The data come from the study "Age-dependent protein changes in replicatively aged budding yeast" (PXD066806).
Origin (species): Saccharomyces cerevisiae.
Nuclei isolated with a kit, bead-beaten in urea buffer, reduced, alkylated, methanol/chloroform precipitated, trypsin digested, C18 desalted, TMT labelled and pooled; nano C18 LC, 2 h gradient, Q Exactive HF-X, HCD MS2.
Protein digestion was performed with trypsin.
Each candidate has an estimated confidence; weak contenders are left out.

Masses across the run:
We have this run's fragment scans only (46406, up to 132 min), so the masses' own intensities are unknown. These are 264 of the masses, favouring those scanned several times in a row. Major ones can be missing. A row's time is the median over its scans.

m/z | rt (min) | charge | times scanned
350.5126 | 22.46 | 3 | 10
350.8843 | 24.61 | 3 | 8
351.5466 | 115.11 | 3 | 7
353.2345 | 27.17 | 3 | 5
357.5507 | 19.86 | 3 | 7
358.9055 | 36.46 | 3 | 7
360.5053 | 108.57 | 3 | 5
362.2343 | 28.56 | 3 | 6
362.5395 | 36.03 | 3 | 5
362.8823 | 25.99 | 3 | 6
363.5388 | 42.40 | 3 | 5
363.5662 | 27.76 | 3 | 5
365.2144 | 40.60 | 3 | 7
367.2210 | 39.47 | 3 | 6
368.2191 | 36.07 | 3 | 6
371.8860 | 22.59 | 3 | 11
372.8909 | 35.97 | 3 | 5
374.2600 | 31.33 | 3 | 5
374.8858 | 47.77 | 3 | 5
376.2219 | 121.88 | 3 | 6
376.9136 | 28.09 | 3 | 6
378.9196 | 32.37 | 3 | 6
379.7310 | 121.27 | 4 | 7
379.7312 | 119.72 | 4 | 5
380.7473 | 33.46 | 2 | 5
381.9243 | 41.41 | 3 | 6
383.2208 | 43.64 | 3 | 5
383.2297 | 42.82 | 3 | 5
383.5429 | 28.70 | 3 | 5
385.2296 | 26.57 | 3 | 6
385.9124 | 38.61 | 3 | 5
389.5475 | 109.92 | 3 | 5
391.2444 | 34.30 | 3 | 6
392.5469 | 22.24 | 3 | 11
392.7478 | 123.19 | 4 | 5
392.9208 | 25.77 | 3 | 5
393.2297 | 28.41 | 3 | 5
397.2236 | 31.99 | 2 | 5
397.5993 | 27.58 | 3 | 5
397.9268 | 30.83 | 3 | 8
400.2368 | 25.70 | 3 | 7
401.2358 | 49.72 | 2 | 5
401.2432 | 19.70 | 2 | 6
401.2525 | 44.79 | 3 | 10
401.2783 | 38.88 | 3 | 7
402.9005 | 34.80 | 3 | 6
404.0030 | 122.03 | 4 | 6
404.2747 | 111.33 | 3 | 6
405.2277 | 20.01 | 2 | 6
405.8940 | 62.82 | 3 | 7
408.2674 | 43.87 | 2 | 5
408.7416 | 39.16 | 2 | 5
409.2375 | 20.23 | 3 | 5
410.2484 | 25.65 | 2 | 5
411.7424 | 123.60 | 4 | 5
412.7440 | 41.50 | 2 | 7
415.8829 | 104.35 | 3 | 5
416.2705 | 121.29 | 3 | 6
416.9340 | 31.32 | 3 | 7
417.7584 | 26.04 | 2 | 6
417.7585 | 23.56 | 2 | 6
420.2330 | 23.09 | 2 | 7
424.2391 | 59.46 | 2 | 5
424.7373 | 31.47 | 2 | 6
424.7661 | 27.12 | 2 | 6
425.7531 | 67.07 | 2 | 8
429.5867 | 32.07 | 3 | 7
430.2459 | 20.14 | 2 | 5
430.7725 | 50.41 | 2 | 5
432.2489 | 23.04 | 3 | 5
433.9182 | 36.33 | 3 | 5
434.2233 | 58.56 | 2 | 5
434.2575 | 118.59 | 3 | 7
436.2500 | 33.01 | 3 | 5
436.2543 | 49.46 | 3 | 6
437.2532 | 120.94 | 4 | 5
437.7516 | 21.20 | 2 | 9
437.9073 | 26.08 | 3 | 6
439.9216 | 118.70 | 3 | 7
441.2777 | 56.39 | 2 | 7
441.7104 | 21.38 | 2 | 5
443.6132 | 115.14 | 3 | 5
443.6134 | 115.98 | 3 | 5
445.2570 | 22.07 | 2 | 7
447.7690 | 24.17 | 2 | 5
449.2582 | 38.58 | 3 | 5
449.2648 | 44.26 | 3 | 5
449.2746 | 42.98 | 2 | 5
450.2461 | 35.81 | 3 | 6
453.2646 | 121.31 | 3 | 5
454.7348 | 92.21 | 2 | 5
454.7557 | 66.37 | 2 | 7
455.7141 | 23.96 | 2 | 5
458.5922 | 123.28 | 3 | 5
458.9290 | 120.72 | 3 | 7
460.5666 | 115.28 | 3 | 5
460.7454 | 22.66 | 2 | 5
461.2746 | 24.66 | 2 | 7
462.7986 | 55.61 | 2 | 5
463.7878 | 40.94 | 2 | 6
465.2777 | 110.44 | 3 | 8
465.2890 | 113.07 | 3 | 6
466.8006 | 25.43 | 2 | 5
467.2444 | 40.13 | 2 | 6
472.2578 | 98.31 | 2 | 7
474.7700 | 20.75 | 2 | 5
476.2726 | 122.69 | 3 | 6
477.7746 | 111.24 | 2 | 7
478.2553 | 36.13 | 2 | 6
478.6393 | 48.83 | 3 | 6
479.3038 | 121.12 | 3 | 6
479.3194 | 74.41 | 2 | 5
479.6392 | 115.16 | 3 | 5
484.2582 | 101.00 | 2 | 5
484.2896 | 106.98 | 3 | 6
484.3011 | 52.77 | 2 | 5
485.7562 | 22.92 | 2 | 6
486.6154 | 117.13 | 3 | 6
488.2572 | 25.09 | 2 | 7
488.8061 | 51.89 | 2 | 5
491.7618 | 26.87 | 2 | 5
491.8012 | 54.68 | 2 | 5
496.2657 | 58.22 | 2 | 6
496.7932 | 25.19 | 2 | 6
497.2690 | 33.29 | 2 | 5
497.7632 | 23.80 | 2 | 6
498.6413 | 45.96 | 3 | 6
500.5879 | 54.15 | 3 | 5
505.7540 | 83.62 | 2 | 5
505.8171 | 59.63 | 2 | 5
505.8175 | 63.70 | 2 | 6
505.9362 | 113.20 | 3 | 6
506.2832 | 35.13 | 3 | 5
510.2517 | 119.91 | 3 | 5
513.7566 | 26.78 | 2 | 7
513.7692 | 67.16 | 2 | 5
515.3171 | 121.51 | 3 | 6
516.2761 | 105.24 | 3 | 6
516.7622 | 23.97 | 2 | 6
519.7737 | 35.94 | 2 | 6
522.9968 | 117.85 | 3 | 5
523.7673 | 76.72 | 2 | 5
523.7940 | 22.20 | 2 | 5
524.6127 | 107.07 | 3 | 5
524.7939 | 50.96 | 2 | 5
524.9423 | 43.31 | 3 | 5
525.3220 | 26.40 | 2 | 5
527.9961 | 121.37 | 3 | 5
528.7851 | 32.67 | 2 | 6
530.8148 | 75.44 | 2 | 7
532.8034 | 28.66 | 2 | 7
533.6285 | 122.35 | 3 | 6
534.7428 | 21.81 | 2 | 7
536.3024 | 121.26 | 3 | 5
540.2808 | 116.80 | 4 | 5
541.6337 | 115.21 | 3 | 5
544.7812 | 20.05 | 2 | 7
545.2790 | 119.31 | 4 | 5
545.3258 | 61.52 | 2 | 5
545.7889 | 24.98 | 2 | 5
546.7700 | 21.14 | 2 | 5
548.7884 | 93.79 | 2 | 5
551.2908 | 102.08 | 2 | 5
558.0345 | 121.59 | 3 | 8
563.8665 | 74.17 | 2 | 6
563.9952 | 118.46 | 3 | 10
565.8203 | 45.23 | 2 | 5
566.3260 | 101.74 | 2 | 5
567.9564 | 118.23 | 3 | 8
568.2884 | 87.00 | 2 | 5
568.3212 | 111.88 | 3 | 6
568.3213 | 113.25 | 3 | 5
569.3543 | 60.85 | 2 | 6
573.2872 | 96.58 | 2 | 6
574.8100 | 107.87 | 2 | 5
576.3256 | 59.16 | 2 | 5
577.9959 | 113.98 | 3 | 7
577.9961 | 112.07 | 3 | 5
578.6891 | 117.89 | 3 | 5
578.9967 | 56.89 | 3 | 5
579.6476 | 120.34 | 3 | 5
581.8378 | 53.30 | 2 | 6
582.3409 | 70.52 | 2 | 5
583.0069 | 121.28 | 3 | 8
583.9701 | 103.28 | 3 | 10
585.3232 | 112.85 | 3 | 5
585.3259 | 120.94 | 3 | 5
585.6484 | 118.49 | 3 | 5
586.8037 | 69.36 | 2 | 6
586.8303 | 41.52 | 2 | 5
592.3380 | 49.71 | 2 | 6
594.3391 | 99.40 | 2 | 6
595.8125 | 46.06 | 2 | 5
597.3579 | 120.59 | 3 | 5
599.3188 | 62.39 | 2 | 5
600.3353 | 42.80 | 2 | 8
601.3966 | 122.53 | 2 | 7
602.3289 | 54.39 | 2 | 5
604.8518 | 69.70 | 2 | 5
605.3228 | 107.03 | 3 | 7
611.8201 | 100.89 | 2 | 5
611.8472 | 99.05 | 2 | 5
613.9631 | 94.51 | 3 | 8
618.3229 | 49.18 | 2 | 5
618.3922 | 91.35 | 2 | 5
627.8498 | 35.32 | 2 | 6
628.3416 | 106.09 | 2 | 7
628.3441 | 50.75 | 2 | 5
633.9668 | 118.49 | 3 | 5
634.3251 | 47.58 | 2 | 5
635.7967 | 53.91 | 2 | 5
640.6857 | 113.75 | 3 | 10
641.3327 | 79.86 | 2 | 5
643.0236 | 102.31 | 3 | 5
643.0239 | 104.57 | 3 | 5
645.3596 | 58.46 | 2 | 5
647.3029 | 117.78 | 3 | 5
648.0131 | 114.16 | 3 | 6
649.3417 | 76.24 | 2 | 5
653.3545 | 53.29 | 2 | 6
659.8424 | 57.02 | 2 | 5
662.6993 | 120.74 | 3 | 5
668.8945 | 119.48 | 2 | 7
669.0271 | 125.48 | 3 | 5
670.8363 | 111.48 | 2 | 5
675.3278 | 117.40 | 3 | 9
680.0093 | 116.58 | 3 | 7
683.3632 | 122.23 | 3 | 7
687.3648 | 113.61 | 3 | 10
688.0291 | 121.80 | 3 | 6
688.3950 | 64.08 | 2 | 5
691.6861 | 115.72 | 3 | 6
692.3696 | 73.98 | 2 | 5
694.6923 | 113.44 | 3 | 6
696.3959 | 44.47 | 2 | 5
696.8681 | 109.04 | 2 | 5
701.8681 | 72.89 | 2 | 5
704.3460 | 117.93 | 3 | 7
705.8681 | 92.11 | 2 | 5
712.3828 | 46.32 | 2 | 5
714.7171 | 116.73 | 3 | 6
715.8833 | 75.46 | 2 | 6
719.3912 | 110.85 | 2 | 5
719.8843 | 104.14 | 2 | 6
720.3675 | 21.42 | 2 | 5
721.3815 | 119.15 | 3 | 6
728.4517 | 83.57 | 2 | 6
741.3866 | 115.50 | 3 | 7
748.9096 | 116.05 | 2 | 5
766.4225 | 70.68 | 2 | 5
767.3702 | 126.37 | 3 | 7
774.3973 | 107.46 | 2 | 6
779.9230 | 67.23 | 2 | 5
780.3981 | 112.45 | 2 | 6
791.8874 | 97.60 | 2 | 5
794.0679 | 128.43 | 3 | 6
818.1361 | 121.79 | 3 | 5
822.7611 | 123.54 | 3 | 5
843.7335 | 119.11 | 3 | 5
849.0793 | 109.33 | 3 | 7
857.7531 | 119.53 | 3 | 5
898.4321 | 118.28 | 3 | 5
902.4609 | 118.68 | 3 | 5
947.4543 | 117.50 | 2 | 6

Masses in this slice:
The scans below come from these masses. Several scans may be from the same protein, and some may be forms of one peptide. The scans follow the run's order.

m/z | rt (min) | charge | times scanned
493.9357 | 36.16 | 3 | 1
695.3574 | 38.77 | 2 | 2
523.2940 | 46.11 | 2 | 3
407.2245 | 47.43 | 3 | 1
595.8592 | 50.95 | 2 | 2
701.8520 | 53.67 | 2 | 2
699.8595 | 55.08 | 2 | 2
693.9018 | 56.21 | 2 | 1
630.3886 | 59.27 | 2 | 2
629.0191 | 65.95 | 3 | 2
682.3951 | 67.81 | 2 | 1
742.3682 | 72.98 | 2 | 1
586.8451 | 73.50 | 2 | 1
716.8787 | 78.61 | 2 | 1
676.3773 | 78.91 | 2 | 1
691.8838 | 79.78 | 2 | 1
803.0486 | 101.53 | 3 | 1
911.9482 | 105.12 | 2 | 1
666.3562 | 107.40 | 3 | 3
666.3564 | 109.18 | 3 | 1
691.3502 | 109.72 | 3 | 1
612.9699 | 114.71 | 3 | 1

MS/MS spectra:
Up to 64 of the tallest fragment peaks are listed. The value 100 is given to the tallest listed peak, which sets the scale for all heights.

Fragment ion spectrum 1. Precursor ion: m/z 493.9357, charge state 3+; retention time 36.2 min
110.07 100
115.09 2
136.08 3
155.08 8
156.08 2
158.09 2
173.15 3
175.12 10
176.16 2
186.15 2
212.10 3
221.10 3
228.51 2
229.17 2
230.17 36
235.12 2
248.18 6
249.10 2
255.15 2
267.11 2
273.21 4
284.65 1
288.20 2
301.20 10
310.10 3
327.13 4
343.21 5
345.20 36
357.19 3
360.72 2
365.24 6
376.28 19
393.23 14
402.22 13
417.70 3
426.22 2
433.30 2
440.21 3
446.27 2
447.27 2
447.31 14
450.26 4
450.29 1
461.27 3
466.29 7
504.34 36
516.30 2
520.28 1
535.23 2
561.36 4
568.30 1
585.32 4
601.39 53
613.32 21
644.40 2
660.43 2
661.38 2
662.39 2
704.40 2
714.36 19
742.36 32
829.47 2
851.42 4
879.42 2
Identified fragments: y1 +K(tmt) = 376.28 | y2 +A = 447.31 | y3 +G = 504.34 | y4 +P = 601.39 | y4^2+ = 301.20 | y9^2+ = 568.30 | b1 +(tmt)-N(deam) = 345.20 | b2 +G = 402.22 | b4 +PN = 613.32 | b5 +E = 742.36 | b6 +H = 879.42 | b6^2+ = 440.21 | a4 = 585.32 | a5 = 714.36 | a6 = 851.42 | int. GP = 155.08 | int. PN = 212.10 | int. HP = 235.12 | int. EH-18 = 249.10 | int. EH = 267.11 | imm. H = 110.07 | whole tag = 230.17
Potential peptides: {"(tmt)-N(deam)GPNEHPGAK(tmt)": 0.99}
Protein: DNA-directed RNA polymerase II subunit RPB1 (RPO21, P04050)

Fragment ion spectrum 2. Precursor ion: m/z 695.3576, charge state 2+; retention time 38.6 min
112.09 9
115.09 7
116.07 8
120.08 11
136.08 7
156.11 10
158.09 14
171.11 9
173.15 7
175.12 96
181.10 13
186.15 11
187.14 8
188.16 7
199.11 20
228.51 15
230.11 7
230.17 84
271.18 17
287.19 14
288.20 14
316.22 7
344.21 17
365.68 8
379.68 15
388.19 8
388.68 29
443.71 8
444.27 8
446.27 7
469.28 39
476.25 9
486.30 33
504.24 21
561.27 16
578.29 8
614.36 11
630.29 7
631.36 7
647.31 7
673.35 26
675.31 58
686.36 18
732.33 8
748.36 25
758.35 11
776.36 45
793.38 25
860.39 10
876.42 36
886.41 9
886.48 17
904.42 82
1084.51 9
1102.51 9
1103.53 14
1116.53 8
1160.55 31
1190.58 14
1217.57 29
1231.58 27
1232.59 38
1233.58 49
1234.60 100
Identified fragments: y1 +R = 175.12 | y2 +I = 288.20 | y4 +PT = 486.30 | y5 +Q = 614.36 | y8 +GNT = 886.48 | y10 +GC(cam) = 1103.53 | b1 +(tmt)-G = 287.19 | b2 +G = 344.21 | b3 +C(cam) = 504.24 | b4 +G = 561.27 | b5 +N = 675.31 | b6 +T = 776.36 | b7 +Q = 904.42 | b9 +PT = 1102.51 | y1-17 = 158.09 | y2-17 = 271.18 | y4-17 = 469.28 | b6-18 = 758.35 | b7-18 = 886.41 | b9-18 = 1084.51 | a2 = 316.22 | a3 = 476.25 | a5 = 647.31 | a6 = 748.36 | a7 = 876.42 | p-18^2+ = 686.36 | int. PT-28 = 171.11 | int. PT-18 = 181.10 | int. PT = 199.11 | int. TQ = 230.11 | imm. R-17 = 112.09 | whole tag = 230.17
Potential peptides: {"(tmt)-GGC(cam)GNTQPTIR": 0.99}
Protein: DNA-directed RNA polymerase II subunit RPB1 (RPO21, P04050)

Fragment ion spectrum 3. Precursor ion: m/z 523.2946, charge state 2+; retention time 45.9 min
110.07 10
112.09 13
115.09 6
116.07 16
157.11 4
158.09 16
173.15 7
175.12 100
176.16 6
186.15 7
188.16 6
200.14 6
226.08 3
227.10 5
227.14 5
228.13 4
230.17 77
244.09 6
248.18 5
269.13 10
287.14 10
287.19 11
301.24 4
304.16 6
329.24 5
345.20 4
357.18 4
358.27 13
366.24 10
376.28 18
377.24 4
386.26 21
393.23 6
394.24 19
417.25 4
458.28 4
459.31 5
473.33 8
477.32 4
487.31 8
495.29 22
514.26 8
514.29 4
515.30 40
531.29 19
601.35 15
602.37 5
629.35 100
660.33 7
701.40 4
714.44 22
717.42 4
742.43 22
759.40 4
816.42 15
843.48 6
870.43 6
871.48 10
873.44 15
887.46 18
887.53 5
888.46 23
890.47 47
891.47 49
Identified fragments: y1 +R = 175.12 | y2 +E = 304.16 | y3 +I = 417.25 | y4 +N = 531.29 | y5 +E = 660.33 | y6 +V = 759.40 | b1 +(tmt)-G = 287.19 | b2 +V = 386.26 | b3 +E = 515.30 | b4 +N = 629.35 | b5 +I = 742.43 | y1-18 = 157.11 | y1-17 = 158.09 | y2-17 = 287.14 | y4-17 = 514.26 | a2 = 358.27 | a3 = 487.31 | a4 = 601.35 | a5 = 714.44 | p-18^2+ = 514.29 | int. NI-28 = 200.14 | int. EN-18 = 226.08 | int. NI = 228.13 | int. EN = 244.09 | int. ENI = 357.18 | imm. R-17 = 112.09 | whole tag = 230.17
Potential peptides: {"(tmt)-GVENIER": 0.99}
Protein: DNA-directed RNA polymerase II subunit RPB1 (RPO21, P04050)

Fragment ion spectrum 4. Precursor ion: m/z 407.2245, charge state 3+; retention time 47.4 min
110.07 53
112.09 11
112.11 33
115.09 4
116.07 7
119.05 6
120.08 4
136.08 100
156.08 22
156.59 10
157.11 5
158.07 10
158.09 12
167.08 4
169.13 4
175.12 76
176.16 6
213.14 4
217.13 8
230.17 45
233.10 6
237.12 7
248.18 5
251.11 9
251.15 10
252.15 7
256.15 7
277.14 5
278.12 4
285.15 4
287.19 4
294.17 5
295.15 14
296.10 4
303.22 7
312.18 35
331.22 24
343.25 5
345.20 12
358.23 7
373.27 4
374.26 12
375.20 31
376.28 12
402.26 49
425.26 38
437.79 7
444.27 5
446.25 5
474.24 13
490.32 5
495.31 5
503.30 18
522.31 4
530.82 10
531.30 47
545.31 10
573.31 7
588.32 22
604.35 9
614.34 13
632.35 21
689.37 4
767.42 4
Identified fragments: y1 +R = 175.12 | y2 +H = 312.18 | y2^2+ = 156.59 | y3 +L = 425.26 | y3^2+ = 213.14 | y4 +Y = 588.32 | y5 +T = 689.37 | b1 +(tmt)-T = 331.22 | b2 +A = 402.26 | b3 +E = 531.30 | b4 +T = 632.35 | y1-18 = 157.11 | y1-17 = 158.09 | y2-18 = 294.17 | y2-17 = 295.15 | b4-18 = 614.34 | a1 = 303.22 | a2 = 374.26 | a3 = 503.30 | a4 = 604.35 | int. LH = 251.15 | imm. H = 110.07 | imm. R-17 = 112.09 | imm. Y = 136.08 | whole tag = 230.17
Potential peptides: {"(tmt)-TAETYLHR": 0.99}
Protein: ATP-dependent RNA helicase DHH1 (DHH1, P39517)

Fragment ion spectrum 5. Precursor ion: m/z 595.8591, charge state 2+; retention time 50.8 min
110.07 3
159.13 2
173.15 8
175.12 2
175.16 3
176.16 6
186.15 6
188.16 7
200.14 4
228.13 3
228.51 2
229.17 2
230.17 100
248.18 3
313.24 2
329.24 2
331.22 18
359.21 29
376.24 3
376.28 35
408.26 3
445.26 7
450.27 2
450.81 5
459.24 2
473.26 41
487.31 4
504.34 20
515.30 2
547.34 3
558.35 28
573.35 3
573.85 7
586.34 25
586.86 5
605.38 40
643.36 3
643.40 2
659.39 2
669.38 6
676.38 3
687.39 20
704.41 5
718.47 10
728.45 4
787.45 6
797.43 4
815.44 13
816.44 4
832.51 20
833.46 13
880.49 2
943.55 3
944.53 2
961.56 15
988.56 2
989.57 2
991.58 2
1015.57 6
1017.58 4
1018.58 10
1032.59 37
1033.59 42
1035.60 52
Identified fragments: y1 +K(tmt) = 376.28 | y3 +AG = 504.34 | y4 +T = 605.38 | y5 +L = 718.47 | y6 +N = 832.51 | b1 +(tmt)-E = 359.21 | b2 +N = 473.26 | b3 +L = 586.34 | b4 +T = 687.39 | b6 +AG = 815.44 | y3-17 = 487.31 | b4-18 = 669.38 | b6-18 = 797.43 | a1 = 331.22 | a2 = 445.26 | a3 = 558.35 | a4 = 659.39 | a6 = 787.45 | p-18^2+ = 586.86 | int. NL-28 = 200.14 | int. NL = 228.13 | whole tag = 230.17
Potential peptides: {"(tmt)-ENLTAGK(tmt)": 0.50, "(tmt)-NELTAGK(tmt)": 0.25}
The order of two neighbouring residues is in doubt.

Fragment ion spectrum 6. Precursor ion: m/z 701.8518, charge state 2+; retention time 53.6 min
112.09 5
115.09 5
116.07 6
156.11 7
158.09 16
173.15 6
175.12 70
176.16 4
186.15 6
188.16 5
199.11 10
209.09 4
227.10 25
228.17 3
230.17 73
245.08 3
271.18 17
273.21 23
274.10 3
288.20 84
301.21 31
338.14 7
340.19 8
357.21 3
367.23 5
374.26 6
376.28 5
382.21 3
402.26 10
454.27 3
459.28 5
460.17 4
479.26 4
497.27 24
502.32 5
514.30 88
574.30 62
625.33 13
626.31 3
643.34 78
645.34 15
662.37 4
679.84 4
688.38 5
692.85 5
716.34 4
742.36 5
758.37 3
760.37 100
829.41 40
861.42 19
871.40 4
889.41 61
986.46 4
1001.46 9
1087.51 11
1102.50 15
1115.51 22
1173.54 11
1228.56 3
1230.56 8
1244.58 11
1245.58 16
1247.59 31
Identified fragments: y1 +R = 175.12 | y2 +L = 288.20 | y4 +PE = 514.30 | y5 +E = 643.34 | y6 +D = 758.37 | y7 +A = 829.41 | y9 +GD = 1001.46 | y10 +T = 1102.50 | b1 +(tmt)-A = 301.21 | b2 +T = 402.26 | b3 +G = 459.28 | b4 +D = 574.30 | b5 +A = 645.34 | b6 +D = 760.37 | b7 +E = 889.41 | b8 +P = 986.46 | b9 +E = 1115.51 | y1-17 = 158.09 | y2-17 = 271.18 | y4-17 = 497.27 | y5-18 = 625.33 | y5-17 = 626.31 | b6-18 = 742.36 | b7-18 = 871.40 | a1 = 273.21 | a2 = 374.26 | a7 = 861.42 | a9 = 1087.51 | p-18^2+ = 692.85 | int. EP-28 = 199.11 | int. EP-18 = 209.09 | int. EP = 227.10 | int. DE = 245.08 | int. TGD = 274.10 | int. PEL = 340.19 | imm. R-17 = 112.09 | whole tag = 230.17
Potential peptides: {"(tmt)-ATGDADEPELR": 0.99}
Protein: DNA-directed RNA polymerase II subunit RPB1 (RPO21, P04050)

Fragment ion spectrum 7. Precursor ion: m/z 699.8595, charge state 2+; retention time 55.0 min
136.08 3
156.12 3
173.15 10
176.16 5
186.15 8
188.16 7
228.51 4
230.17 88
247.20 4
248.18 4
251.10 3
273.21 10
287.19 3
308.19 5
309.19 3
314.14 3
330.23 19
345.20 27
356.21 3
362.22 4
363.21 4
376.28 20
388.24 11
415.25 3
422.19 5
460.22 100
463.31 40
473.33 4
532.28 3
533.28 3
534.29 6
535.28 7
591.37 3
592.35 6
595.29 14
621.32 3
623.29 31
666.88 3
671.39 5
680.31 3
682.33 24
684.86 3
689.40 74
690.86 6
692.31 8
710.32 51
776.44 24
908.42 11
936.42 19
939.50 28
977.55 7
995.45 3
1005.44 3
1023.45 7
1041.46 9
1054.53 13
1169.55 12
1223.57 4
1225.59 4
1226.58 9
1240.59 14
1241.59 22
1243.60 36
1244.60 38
Identified fragments: y1 +K(tmt) = 376.28 | y2 +S = 463.31 | y3 +E = 592.35 | y4 +P = 689.40 | y5 +S = 776.44 | y6 +Y = 939.50 | y7 +D = 1054.53 | b1 +(tmt)-D = 345.20 | b2 +D = 460.22 | b3 +Y = 623.29 | b4 +S = 710.32 | b6 +PE = 936.42 | b7 +S = 1023.45 | y4-18 = 671.39 | b4-18 = 692.31 | b7-18 = 1005.44 | a3 = 595.29 | a4 = 682.33 | a6 = 908.42 | a7 = 995.45 | p-18^2+ = 690.86 | int. YS = 251.10 | int. SPE = 314.14 | imm. Y = 136.08 | whole tag = 230.17
Potential peptides: {"(tmt)-DDYSPESK(tmt)": 0.99}
Protein: DNA-directed RNA polymerase II subunit RPB1 (RPO21, P04050)

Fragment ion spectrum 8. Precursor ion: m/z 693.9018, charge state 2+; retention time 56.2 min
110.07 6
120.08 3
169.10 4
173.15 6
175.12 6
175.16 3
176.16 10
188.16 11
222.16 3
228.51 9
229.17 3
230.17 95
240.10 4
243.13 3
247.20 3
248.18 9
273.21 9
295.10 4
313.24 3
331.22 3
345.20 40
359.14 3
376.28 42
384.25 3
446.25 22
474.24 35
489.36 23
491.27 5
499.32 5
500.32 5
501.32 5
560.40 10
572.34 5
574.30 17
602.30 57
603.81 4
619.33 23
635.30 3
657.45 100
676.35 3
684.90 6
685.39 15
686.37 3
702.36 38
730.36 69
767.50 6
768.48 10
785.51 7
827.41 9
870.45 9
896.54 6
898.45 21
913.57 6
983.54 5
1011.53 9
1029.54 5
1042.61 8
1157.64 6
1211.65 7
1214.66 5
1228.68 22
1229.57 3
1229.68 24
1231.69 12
Identified fragments: y1 +K(tmt) = 376.28 | y2 +L = 489.36 | y3 +A = 560.40 | y4 +P = 657.45 | y5 +Q = 785.51 | y6 +Q = 913.57 | y7 +E = 1042.61 | b1 +(tmt)-D = 345.20 | b2 +E = 474.24 | b3 +Q = 602.30 | b4 +Q = 730.36 | b5 +P = 827.41 | b6 +A = 898.45 | b7 +L = 1011.53 | y5-17 = 768.48 | y6-17 = 896.54 | a2 = 446.25 | a3 = 574.30 | a4 = 702.36 | a6 = 870.45 | a7 = 983.54 | p-18^2+ = 684.90 | p-17^2+ = 685.39 | int. PA = 169.10 | whole tag = 230.17
Potential peptides: {"(tmt)-DEQQPALK(tmt)": 0.99}
Protein: Family of serine hydrolases 3 (FSH3, Q99369)

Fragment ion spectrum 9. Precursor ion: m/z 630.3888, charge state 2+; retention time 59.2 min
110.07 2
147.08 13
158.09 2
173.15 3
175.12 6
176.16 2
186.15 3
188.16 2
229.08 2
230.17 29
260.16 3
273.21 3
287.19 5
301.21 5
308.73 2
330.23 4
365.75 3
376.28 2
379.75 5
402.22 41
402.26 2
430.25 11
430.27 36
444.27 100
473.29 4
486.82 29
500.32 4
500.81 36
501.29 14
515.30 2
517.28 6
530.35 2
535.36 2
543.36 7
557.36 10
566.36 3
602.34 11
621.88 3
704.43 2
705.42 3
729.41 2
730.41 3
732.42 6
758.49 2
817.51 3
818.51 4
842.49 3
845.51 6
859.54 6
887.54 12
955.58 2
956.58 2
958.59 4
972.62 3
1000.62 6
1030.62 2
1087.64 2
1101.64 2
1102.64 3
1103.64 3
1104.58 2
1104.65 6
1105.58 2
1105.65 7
Identified fragments: y1 +Q = 147.08 | y2 +I = 260.16 | b1 +(tmt)-G = 287.19 | b3 +K(tmt)N = 758.49 | b4 +E = 887.54 | b4^2+ = 444.27 | b5 +I = 1000.62 | b5^2+ = 500.81 | b6^2+ +I = 557.36 | y6-18 = 955.58 | a4 = 859.54 | a5 = 972.62 | p-17^2+ = 621.88 | whole tag = 230.17 | y6-18 iso1 = 956.58
Potential peptides: {"(tmt)-GK(tmt)NEIIQ": 0.85}
Protein: DNA-directed RNA polymerase II subunit RPB1 (RPO21, P04050)

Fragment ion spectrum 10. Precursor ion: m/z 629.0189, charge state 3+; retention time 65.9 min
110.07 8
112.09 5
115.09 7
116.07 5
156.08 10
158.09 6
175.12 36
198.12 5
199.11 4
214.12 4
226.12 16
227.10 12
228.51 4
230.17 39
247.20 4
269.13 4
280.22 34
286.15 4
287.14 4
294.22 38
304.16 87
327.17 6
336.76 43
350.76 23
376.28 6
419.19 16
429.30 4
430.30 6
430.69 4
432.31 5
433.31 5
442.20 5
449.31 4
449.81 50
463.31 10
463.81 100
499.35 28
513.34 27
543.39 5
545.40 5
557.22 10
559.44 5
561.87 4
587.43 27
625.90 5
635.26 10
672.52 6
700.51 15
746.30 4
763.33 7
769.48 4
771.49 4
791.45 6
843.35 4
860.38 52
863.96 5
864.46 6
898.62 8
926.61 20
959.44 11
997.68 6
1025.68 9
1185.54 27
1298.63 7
Identified fragments: y1 +R = 175.12 | y2 +E = 304.16 | y3 +D = 419.19 | y5 +TD = 635.26 | y6 +Q = 763.33 | y7 +P = 860.38 | y7^2+ = 430.69 | y8 +V = 959.44 | y10 +PE = 1185.54 | y11 +I = 1298.63 | b1 +(tmt)-K(tmt) = 587.43 | b1^2+ = 294.22 | b2 +I = 700.51 | b2^2+ = 350.76 | b4 +PE = 926.61 | b4^2+ = 463.81 | b5 +V = 1025.68 | b5^2+ = 513.34 | b6^2+ +P = 561.87 | b7^2+ +Q = 625.90 | b10^2+ +TDD = 791.45 | y1-17 = 158.09 | y2-18 = 286.15 | y2-17 = 287.14 | y6-17 = 746.30 | y7-17 = 843.35 | a1 = 559.44 | a2 = 672.52 | a4 = 898.62 | a5 = 997.68 | int. PQ-28 = 198.12 | int. PE-28 = 199.11 | int. PQ = 226.12 | int. PE = 227.10 | int. PQT = 327.17 | int. PQTD = 442.20 | int. PQTDD = 557.22 | imm. R-17 = 112.09 | whole tag = 230.17
Potential peptides: {"(tmt)-K(tmt)IPEVPQTDDER": 0.99}
Protein: Oligomycin resistance ATP-dependent permease YOR1 (YOR1, P53049)

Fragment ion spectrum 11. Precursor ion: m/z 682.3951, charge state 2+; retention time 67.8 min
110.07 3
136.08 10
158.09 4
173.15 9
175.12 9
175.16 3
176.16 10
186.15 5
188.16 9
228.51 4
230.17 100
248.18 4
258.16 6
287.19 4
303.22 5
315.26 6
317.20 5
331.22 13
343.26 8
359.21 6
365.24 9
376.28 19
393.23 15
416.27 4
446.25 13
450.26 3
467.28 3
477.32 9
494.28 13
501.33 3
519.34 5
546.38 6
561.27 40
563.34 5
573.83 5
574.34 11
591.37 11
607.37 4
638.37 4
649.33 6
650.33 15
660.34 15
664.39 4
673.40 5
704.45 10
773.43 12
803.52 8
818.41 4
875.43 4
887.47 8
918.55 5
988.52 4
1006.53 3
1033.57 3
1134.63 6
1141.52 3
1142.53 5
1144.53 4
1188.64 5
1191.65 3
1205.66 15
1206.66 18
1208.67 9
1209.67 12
Identified fragments: y1 +K(tmt) = 376.28 | y2 +T = 477.32 | y3 +N = 591.37 | y4 +L = 704.45 | y5 +V = 803.52 | y6 +D = 918.55 | y7 +D = 1033.57 | b1 +(tmt)-T = 331.22 | b2 +D = 446.25 | b3 +D = 561.27 | b4 +V = 660.34 | b5 +L = 773.43 | b6 +N = 887.47 | b7 +T = 988.52 | y3-17 = 574.34 | a1 = 303.22 | p-18^2+ = 673.40 | whole tag = 230.17
Potential peptides: {"(tmt)-TDDVLNTK(tmt)": 0.99}
Protein: ATP-dependent RNA helicase DHH1 (DHH1, P39517)

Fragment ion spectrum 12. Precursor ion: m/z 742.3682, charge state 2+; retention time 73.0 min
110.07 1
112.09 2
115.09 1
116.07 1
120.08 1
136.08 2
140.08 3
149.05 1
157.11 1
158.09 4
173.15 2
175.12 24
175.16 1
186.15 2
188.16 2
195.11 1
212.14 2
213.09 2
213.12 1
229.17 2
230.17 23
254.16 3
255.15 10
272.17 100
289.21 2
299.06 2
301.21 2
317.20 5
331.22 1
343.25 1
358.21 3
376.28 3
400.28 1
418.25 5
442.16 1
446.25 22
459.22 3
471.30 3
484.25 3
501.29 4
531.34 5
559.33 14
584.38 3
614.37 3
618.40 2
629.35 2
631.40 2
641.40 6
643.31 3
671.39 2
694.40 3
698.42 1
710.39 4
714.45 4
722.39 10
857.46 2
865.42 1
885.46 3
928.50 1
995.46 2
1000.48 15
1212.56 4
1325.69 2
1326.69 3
Identified fragments: y1 +R = 175.12 | y2 +P = 272.17 | y4 +PD = 484.25 | b1 +(tmt)-S = 317.20 | b2 +E = 446.25 | b3 +I = 559.33 | b4 +Y = 722.39 | b5 +Y = 885.46 | b6 +D = 1000.48 | b8 +PD = 1212.56 | y1-18 = 157.11 | y1-17 = 158.09 | y2-18 = 254.16 | y2-17 = 255.15 | a1 = 289.21 | a2 = 418.25 | a3 = 531.34 | a4 = 694.40 | a5 = 857.46 | int. DP = 213.09 | int. YYD = 442.16 | imm. R-17 = 112.09 | imm. Y = 136.08 | whole tag = 230.17
Potential peptides: {"(tmt)-SEIYYDPDPR": 0.99}
Protein: DNA-directed RNA polymerase II subunit RPB1 (RPO21, P04050)

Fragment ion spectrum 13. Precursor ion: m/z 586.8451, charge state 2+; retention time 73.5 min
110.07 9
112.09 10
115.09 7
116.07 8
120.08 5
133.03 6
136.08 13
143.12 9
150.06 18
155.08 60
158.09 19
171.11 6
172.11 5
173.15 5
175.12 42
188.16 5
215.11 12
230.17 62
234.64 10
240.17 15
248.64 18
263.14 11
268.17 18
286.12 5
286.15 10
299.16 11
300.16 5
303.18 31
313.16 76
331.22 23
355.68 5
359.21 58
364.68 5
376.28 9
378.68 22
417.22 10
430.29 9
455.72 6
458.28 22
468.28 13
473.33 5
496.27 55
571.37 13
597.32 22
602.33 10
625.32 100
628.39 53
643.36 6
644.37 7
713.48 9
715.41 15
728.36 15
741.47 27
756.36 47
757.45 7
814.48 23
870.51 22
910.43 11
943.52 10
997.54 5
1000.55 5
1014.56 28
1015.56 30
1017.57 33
Identified fragments: y1 +R = 175.12 | y3 +AG = 303.18 | y6 +GIE = 602.33 | y7 +L = 715.41 | y8 +V = 814.48 | b1 +(tmt)-E = 359.21 | b2 +V = 458.28 | b3 +L = 571.37 | b4 +G = 628.39 | b5 +I = 741.47 | b6 +E = 870.51 | y1-17 = 158.09 | y2-17 = 215.11 | y3-17 = 286.15 | a1 = 331.22 | a2 = 430.29 | a5 = 713.48 | int. GIE = 300.16 | imm. R-17 = 112.09 | whole tag = 230.17
Potential peptides: {"(tmt)-EVLGIEAGR": 0.99}
Protein: DNA-directed RNA polymerase II subunit RPB1 (RPO21, P04050)

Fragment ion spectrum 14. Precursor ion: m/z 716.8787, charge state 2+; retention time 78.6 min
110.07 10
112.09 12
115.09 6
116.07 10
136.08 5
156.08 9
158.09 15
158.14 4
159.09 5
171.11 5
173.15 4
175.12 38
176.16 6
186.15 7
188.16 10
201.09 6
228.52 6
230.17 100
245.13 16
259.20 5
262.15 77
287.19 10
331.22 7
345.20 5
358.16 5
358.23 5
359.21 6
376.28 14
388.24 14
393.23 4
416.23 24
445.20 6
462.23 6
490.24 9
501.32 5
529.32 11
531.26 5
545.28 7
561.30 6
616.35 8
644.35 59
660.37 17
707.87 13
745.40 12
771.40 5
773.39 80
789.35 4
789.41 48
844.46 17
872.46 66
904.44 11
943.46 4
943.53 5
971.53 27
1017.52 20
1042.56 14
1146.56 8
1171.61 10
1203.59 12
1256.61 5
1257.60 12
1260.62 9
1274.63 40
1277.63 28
Identified fragments: y1 +R = 175.12 | y2 +S = 262.15 | y4 +AE = 462.23 | y5 +V = 561.30 | y6 +V = 660.37 | y7 +E = 789.41 | y8 +D = 904.44 | y9 +L = 1017.52 | y10 +E = 1146.56 | b1 +(tmt)-G = 287.19 | b2 +E = 416.23 | b3 +L = 529.32 | b4 +D = 644.35 | b5 +E = 773.39 | b6 +V = 872.46 | b7 +V = 971.53 | b8 +A = 1042.56 | b9 +E = 1171.61 | y1-17 = 158.09 | y2-17 = 245.13 | y4-17 = 445.20 | y7-18 = 771.40 | a1 = 259.20 | a2 = 388.24 | a3 = 501.32 | a4 = 616.35 | a5 = 745.40 | a6 = 844.46 | a7 = 943.53 | p-18^2+ = 707.87 | int. VA = 171.11 | int. AE = 201.09 | int. ELD = 358.16 | imm. R-17 = 112.09 | whole tag = 230.17
Potential peptides: {"(tmt)-GELDEVVAESR": 0.99}
Protein: Family of serine hydrolases 3 (FSH3, Q99369)

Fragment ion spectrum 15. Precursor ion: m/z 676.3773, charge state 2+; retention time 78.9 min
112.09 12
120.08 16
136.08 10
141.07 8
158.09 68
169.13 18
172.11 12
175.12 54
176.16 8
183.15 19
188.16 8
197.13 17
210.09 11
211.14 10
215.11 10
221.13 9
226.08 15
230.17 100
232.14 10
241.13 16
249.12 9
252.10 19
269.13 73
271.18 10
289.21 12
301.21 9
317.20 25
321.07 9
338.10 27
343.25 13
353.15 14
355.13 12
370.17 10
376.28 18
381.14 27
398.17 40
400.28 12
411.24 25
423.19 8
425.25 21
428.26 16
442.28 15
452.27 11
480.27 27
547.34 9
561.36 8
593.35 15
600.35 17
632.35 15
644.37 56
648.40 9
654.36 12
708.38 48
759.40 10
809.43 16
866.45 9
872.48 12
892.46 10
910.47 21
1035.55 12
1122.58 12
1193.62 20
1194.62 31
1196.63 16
Identified fragments: y1 +R = 175.12 | y2 +G = 232.14 | y4 +PL = 442.28 | y6 +TT = 644.37 | y7 +D = 759.40 | y8 +I = 872.48 | y9 +Y = 1035.55 | b1 +(tmt)-S = 317.20 | b2 +Y = 480.27 | b3 +I = 593.35 | b4 +D = 708.38 | b5 +T = 809.43 | b6 +T = 910.47 | y1-17 = 158.09 | y2-17 = 215.11 | y4-17 = 425.25 | b6-18 = 892.46 | a1 = 289.21 | a2 = 452.27 | imm. R-17 = 112.09 | imm. Y = 136.08 | whole tag = 230.17
Potential peptides: {"(tmt)-SYIDTTPLGR": 0.99}
Protein: Oligomycin resistance ATP-dependent permease YOR1 (YOR1, P53049)

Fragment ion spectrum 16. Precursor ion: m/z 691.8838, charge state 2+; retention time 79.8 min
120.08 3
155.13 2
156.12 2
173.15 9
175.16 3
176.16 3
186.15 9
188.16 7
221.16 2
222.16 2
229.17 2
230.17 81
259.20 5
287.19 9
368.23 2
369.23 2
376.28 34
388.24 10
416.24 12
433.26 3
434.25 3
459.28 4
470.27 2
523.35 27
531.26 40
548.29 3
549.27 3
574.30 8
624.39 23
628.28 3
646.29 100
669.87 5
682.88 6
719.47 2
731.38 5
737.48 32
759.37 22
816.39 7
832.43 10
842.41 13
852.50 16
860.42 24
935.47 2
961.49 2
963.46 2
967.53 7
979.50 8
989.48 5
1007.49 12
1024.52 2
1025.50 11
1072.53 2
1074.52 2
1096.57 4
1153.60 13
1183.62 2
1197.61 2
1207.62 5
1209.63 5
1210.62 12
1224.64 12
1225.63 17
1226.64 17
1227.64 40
Identified fragments: y1 +K(tmt) = 376.28 | y2 +F = 523.35 | y3 +T = 624.39 | y4 +L = 737.48 | y5 +D = 852.50 | y6 +D = 967.53 | y7 +E = 1096.57 | b1 +(tmt)-G = 287.19 | b2 +E = 416.24 | b3 +D = 531.26 | b4 +D = 646.29 | b5 +L = 759.37 | b6 +T = 860.42 | b7 +F = 1007.49 | y4-18 = 719.47 | b4-18 = 628.28 | b6-18 = 842.41 | b7-18 = 989.48 | a1 = 259.20 | a2 = 388.24 | a5 = 731.38 | a6 = 832.43 | a7 = 979.50 | p-18^2+ = 682.88 | imm. F = 120.08 | whole tag = 230.17
Potential peptides: {"(tmt)-GEDDLTFK(tmt)": 0.99}
Protein: DNA-directed RNA polymerase II subunit RPB1 (RPO21, P04050)

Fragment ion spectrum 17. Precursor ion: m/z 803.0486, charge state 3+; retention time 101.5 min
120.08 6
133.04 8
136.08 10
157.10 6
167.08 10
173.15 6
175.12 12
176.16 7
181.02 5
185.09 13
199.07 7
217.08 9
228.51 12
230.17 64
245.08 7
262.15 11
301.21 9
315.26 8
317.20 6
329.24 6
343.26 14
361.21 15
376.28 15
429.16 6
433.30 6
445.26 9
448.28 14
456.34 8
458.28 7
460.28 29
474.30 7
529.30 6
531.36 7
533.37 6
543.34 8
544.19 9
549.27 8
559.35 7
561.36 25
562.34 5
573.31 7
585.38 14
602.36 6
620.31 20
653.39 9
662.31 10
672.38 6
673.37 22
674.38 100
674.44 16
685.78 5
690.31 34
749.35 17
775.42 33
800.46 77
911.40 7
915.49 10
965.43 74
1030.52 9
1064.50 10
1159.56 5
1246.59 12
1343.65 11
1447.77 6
Identified fragments: y1 +R = 175.12 | y2 +S = 262.15 | y4 +LV = 474.30 | y5 +Q = 602.36 | y7 +PT = 800.46 | y8 +D = 915.49 | y9 +D = 1030.52 | y10 +E = 1159.56 | y11 +S = 1246.59 | y12 +P = 1343.65 | b1 +(tmt)-M = 361.21 | b2 +V = 460.28 | b3 +C(cam) = 620.31 | b4 +E = 749.35 | b6 +TD = 965.43 | b7 +V = 1064.50 | int. PSED = 429.16 | int. PSEDD = 544.19 | imm. C(cam) = 133.04 | whole tag = 230.17
Potential peptides: {"(tmt)-MVC(cam)ETDVPSEDDPTQLVSR": 0.99}
Protein: DNA-directed RNA polymerase II subunit RPB1 (RPO21, P04050)

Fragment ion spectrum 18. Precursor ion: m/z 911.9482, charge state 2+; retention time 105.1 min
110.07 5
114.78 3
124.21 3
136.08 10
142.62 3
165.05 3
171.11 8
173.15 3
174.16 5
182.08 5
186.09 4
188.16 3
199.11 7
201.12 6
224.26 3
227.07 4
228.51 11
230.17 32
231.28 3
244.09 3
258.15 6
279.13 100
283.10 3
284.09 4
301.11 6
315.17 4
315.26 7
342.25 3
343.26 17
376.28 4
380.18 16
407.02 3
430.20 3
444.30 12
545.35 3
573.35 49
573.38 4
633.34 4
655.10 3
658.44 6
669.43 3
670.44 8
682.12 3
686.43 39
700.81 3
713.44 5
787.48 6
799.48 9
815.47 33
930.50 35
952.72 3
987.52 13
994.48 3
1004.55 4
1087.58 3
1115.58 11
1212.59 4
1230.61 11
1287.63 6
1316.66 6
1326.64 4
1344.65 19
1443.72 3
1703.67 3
Identified fragments: y1 +Y = 182.08 | y2 +P = 279.13 | y3 +T = 380.18 | b1 +(tmt)-I = 343.26 | b2 +T = 444.30 | b3 +E = 573.35 | b4 +I = 686.43 | b5 +E = 815.47 | b6 +D = 930.50 | b7 +G = 987.52 | b8 +Q = 1115.58 | b9 +D = 1230.61 | b10 +G = 1287.63 | b11 +G = 1344.65 | b12 +V = 1443.72 | b9-18 = 1212.59 | b11-18 = 1326.64 | a1 = 315.26 | a3 = 545.35 | a4 = 658.44 | a5 = 787.48 | a8 = 1087.58 | a11 = 1316.66 | int. TP-28 = 171.11 | int. GQ = 186.09 | int. TP = 199.11 | int. VT = 201.12 | int. QD = 244.09 | int. GVT = 258.15 | int. DGQ = 301.11 | int. GGVT = 315.17 | imm. Y = 136.08 | whole tag = 230.17
Potential peptides: {"(tmt)-ITEIEDGQDGGVTPY": 0.99}
Protein: DNA-directed RNA polymerase II subunit RPB1 (RPO21, P04050)

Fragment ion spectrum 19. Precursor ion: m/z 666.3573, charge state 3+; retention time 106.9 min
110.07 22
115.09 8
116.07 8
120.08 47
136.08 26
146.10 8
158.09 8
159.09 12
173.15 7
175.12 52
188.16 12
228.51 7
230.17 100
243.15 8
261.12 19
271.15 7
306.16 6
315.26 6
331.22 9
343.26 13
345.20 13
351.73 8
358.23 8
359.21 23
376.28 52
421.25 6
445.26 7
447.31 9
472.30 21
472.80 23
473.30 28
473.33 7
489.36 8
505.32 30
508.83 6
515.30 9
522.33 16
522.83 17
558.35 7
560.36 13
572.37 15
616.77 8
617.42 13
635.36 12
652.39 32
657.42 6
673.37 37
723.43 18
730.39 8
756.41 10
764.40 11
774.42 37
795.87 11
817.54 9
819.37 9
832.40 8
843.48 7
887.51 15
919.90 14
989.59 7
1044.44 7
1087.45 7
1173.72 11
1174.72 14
Identified fragments: y1 +K(tmt) = 376.28 | y2 +E = 505.32 | y3 +F = 652.39 | y4 +A = 723.43 | b1 +(tmt)-Q = 358.23 | b2 +S = 445.26 | b3 +L = 558.35 | b4 +D = 673.37 | b5 +T = 774.42 | b6 +I = 887.51 | y3-17 = 635.36 | b5-18 = 756.41 | imm. F = 120.08 | whole tag = 230.17
Potential peptides: {"(tmt)-QSLDTIGGSDAAFEK(tmt)": 0.99}
Protein: DNA-directed RNA polymerase II subunit RPB1 (RPO21, P04050)

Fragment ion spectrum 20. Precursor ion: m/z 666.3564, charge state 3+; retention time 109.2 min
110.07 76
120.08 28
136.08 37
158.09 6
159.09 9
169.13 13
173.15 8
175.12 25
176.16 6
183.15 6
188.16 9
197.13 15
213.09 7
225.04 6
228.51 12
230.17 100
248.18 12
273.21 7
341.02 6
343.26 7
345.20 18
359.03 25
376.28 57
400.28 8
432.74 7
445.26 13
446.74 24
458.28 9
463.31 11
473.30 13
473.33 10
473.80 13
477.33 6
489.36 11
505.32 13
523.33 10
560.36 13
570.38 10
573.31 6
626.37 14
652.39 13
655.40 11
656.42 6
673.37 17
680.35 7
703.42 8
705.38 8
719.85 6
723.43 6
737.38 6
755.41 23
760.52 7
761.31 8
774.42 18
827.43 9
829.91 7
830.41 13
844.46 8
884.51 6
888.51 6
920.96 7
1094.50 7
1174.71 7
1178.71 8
The same precursor as scan 19, but 2 min later. Shared peaks include that scan's b2, b4, b5, y1, y2, y3 and y4.
Identified fragments: y1 +K(tmt) = 376.28 | y2 +E = 505.32 | y3 +F = 652.39 | y4 +A = 723.43 | b2 +(tmt)-QS = 445.26 | b4 +LD = 673.37 | b5 +T = 774.42 | imm. F = 120.08 | whole tag = 230.17
Potential peptides: {"(tmt)-QSLDTIGGSDAAFEK(tmt)": 0.99}
Protein: DNA-directed RNA polymerase II subunit RPB1 (RPO21, P04050)

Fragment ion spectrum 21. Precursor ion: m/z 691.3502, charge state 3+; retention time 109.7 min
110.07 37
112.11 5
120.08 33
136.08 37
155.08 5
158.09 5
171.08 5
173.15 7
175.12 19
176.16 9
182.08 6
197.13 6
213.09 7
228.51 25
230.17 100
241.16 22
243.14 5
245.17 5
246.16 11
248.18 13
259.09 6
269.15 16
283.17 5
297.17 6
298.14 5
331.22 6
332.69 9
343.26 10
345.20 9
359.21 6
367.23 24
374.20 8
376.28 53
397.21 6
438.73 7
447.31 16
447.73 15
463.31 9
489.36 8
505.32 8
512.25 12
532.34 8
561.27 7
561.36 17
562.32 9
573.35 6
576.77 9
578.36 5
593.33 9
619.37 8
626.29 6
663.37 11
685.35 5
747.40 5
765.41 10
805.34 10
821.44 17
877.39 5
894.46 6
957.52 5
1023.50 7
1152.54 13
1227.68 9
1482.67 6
Identified fragments: y1 +K(tmt) = 376.28 | y2 +A = 447.31 | y3 +N = 561.36 | y5 +ME = 821.44 | b1 +(tmt)-H = 367.23 | b3 +PE = 593.33 | b3^2+ = 297.17 | b4^2+ +A = 332.69 | b5 +T = 765.41 | b6 +E = 894.46 | b6^2+ = 447.73 | b7 +E = 1023.50 | b7^2+ = 512.25 | b8 +E = 1152.54 | b8^2+ = 576.77 | b5-18 = 747.40 | b5-18^2+ = 374.20 | b6-18^2+ = 438.73 | p-18^3+ = 685.35 | int. PEA = 298.14 | imm. H = 110.07 | whole tag = 230.17
Potential peptides: {"(tmt)-HPEATEEEVMENAK(tmt)": 0.99}
Protein: Oligomycin resistance ATP-dependent permease YOR1 (YOR1, P53049)

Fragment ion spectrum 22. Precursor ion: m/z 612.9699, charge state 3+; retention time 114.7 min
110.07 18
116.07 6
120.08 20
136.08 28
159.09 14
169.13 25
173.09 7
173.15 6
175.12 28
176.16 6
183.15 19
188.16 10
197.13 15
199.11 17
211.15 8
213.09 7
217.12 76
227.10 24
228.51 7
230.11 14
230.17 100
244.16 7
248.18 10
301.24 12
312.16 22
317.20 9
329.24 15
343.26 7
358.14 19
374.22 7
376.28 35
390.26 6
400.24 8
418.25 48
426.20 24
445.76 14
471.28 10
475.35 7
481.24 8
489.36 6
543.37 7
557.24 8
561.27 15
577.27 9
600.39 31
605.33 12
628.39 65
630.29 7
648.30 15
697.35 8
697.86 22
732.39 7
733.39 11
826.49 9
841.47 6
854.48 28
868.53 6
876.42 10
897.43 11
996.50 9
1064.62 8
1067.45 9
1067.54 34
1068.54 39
Identified fragments: y1 +R = 175.12 | y5 = 605.33 | b3 +(tmt)-DTD = 561.27 | b4 +S = 648.30 | b6 +LD = 876.42 | b4-18 = 630.29 | a1 = 317.20 | a2 = 418.25 | whole tag = 230.17
Potential peptides: {"(tmt)-DTDSLDNELTESLR": 0.90}
Protein: Oligomycin resistance ATP-dependent permease YOR1 (YOR1, P53049)

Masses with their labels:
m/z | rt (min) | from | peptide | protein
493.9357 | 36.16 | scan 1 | (tmt)-N(deam)GPNEHPGAK(tmt) | RPO21
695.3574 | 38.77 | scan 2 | (tmt)-GGC(cam)GNTQPTIR | RPO21
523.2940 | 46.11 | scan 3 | (tmt)-GVENIER | RPO21
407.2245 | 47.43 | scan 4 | (tmt)-TAETYLHR | DHH1
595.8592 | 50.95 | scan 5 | (tmt)-ENLTAGK(tmt) (only a guess) | -
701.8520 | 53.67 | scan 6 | (tmt)-ATGDADEPELR | RPO21
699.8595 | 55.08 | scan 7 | (tmt)-DDYSPESK(tmt) | RPO21
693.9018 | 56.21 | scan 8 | (tmt)-DEQQPALK(tmt) | FSH3
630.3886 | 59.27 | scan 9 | (tmt)-GK(tmt)NEIIQ | RPO21
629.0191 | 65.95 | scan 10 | (tmt)-K(tmt)IPEVPQTDDER | YOR1
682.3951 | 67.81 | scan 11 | (tmt)-TDDVLNTK(tmt) | DHH1
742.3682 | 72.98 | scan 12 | (tmt)-SEIYYDPDPR | RPO21
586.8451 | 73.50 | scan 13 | (tmt)-EVLGIEAGR | RPO21
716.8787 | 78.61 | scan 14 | (tmt)-GELDEVVAESR | FSH3
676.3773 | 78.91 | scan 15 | (tmt)-SYIDTTPLGR | YOR1
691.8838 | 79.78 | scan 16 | (tmt)-GEDDLTFK(tmt) | RPO21
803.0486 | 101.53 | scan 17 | (tmt)-MVC(cam)ETDVPSEDDPTQLVSR | RPO21
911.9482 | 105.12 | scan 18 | (tmt)-ITEIEDGQDGGVTPY | RPO21
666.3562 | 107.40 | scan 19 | (tmt)-QSLDTIGGSDAAFEK(tmt) | RPO21
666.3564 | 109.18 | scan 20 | (tmt)-QSLDTIGGSDAAFEK(tmt) | RPO21
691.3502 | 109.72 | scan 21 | (tmt)-HPEATEEEVMENAK(tmt) | YOR1
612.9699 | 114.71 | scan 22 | (tmt)-DTDSLDNELTESLR | YOR1

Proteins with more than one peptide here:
- Scans 1, 2, 3, 6, 7, 9, 12, 13, 16, 17, 18, 19 and 20: 12 peptides of DNA-directed RNA polymerase II subunit RPB1 (RPO21, P04050). These scans cover residues 146-175, 190-200, 258-265, 394-403, 790-797, 881-895, 1002-1008, 1150-1159, 1275-1281, 1337-1345 and 1459-1473 of its 1733 residues.
- Scans 4 and 11: 2 peptides of ATP-dependent RNA helicase DHH1 (DHH1, P39517). These scans cover residues 37-44 and 363-370 of its 506 residues.
- Scans 8 and 14: 2 peptides of Family of serine hydrolases 3 (FSH3, Q99369). These scans cover residues 138-145 and 177-187 of its 266 residues.
- Scans 10, 15, 21 and 22: 4 peptides of Oligomycin resistance ATP-dependent permease YOR1 (YOR1, P53049). These scans cover residues 94-105, 176-189, 981-990 and 998-1011 of its 1477 residues.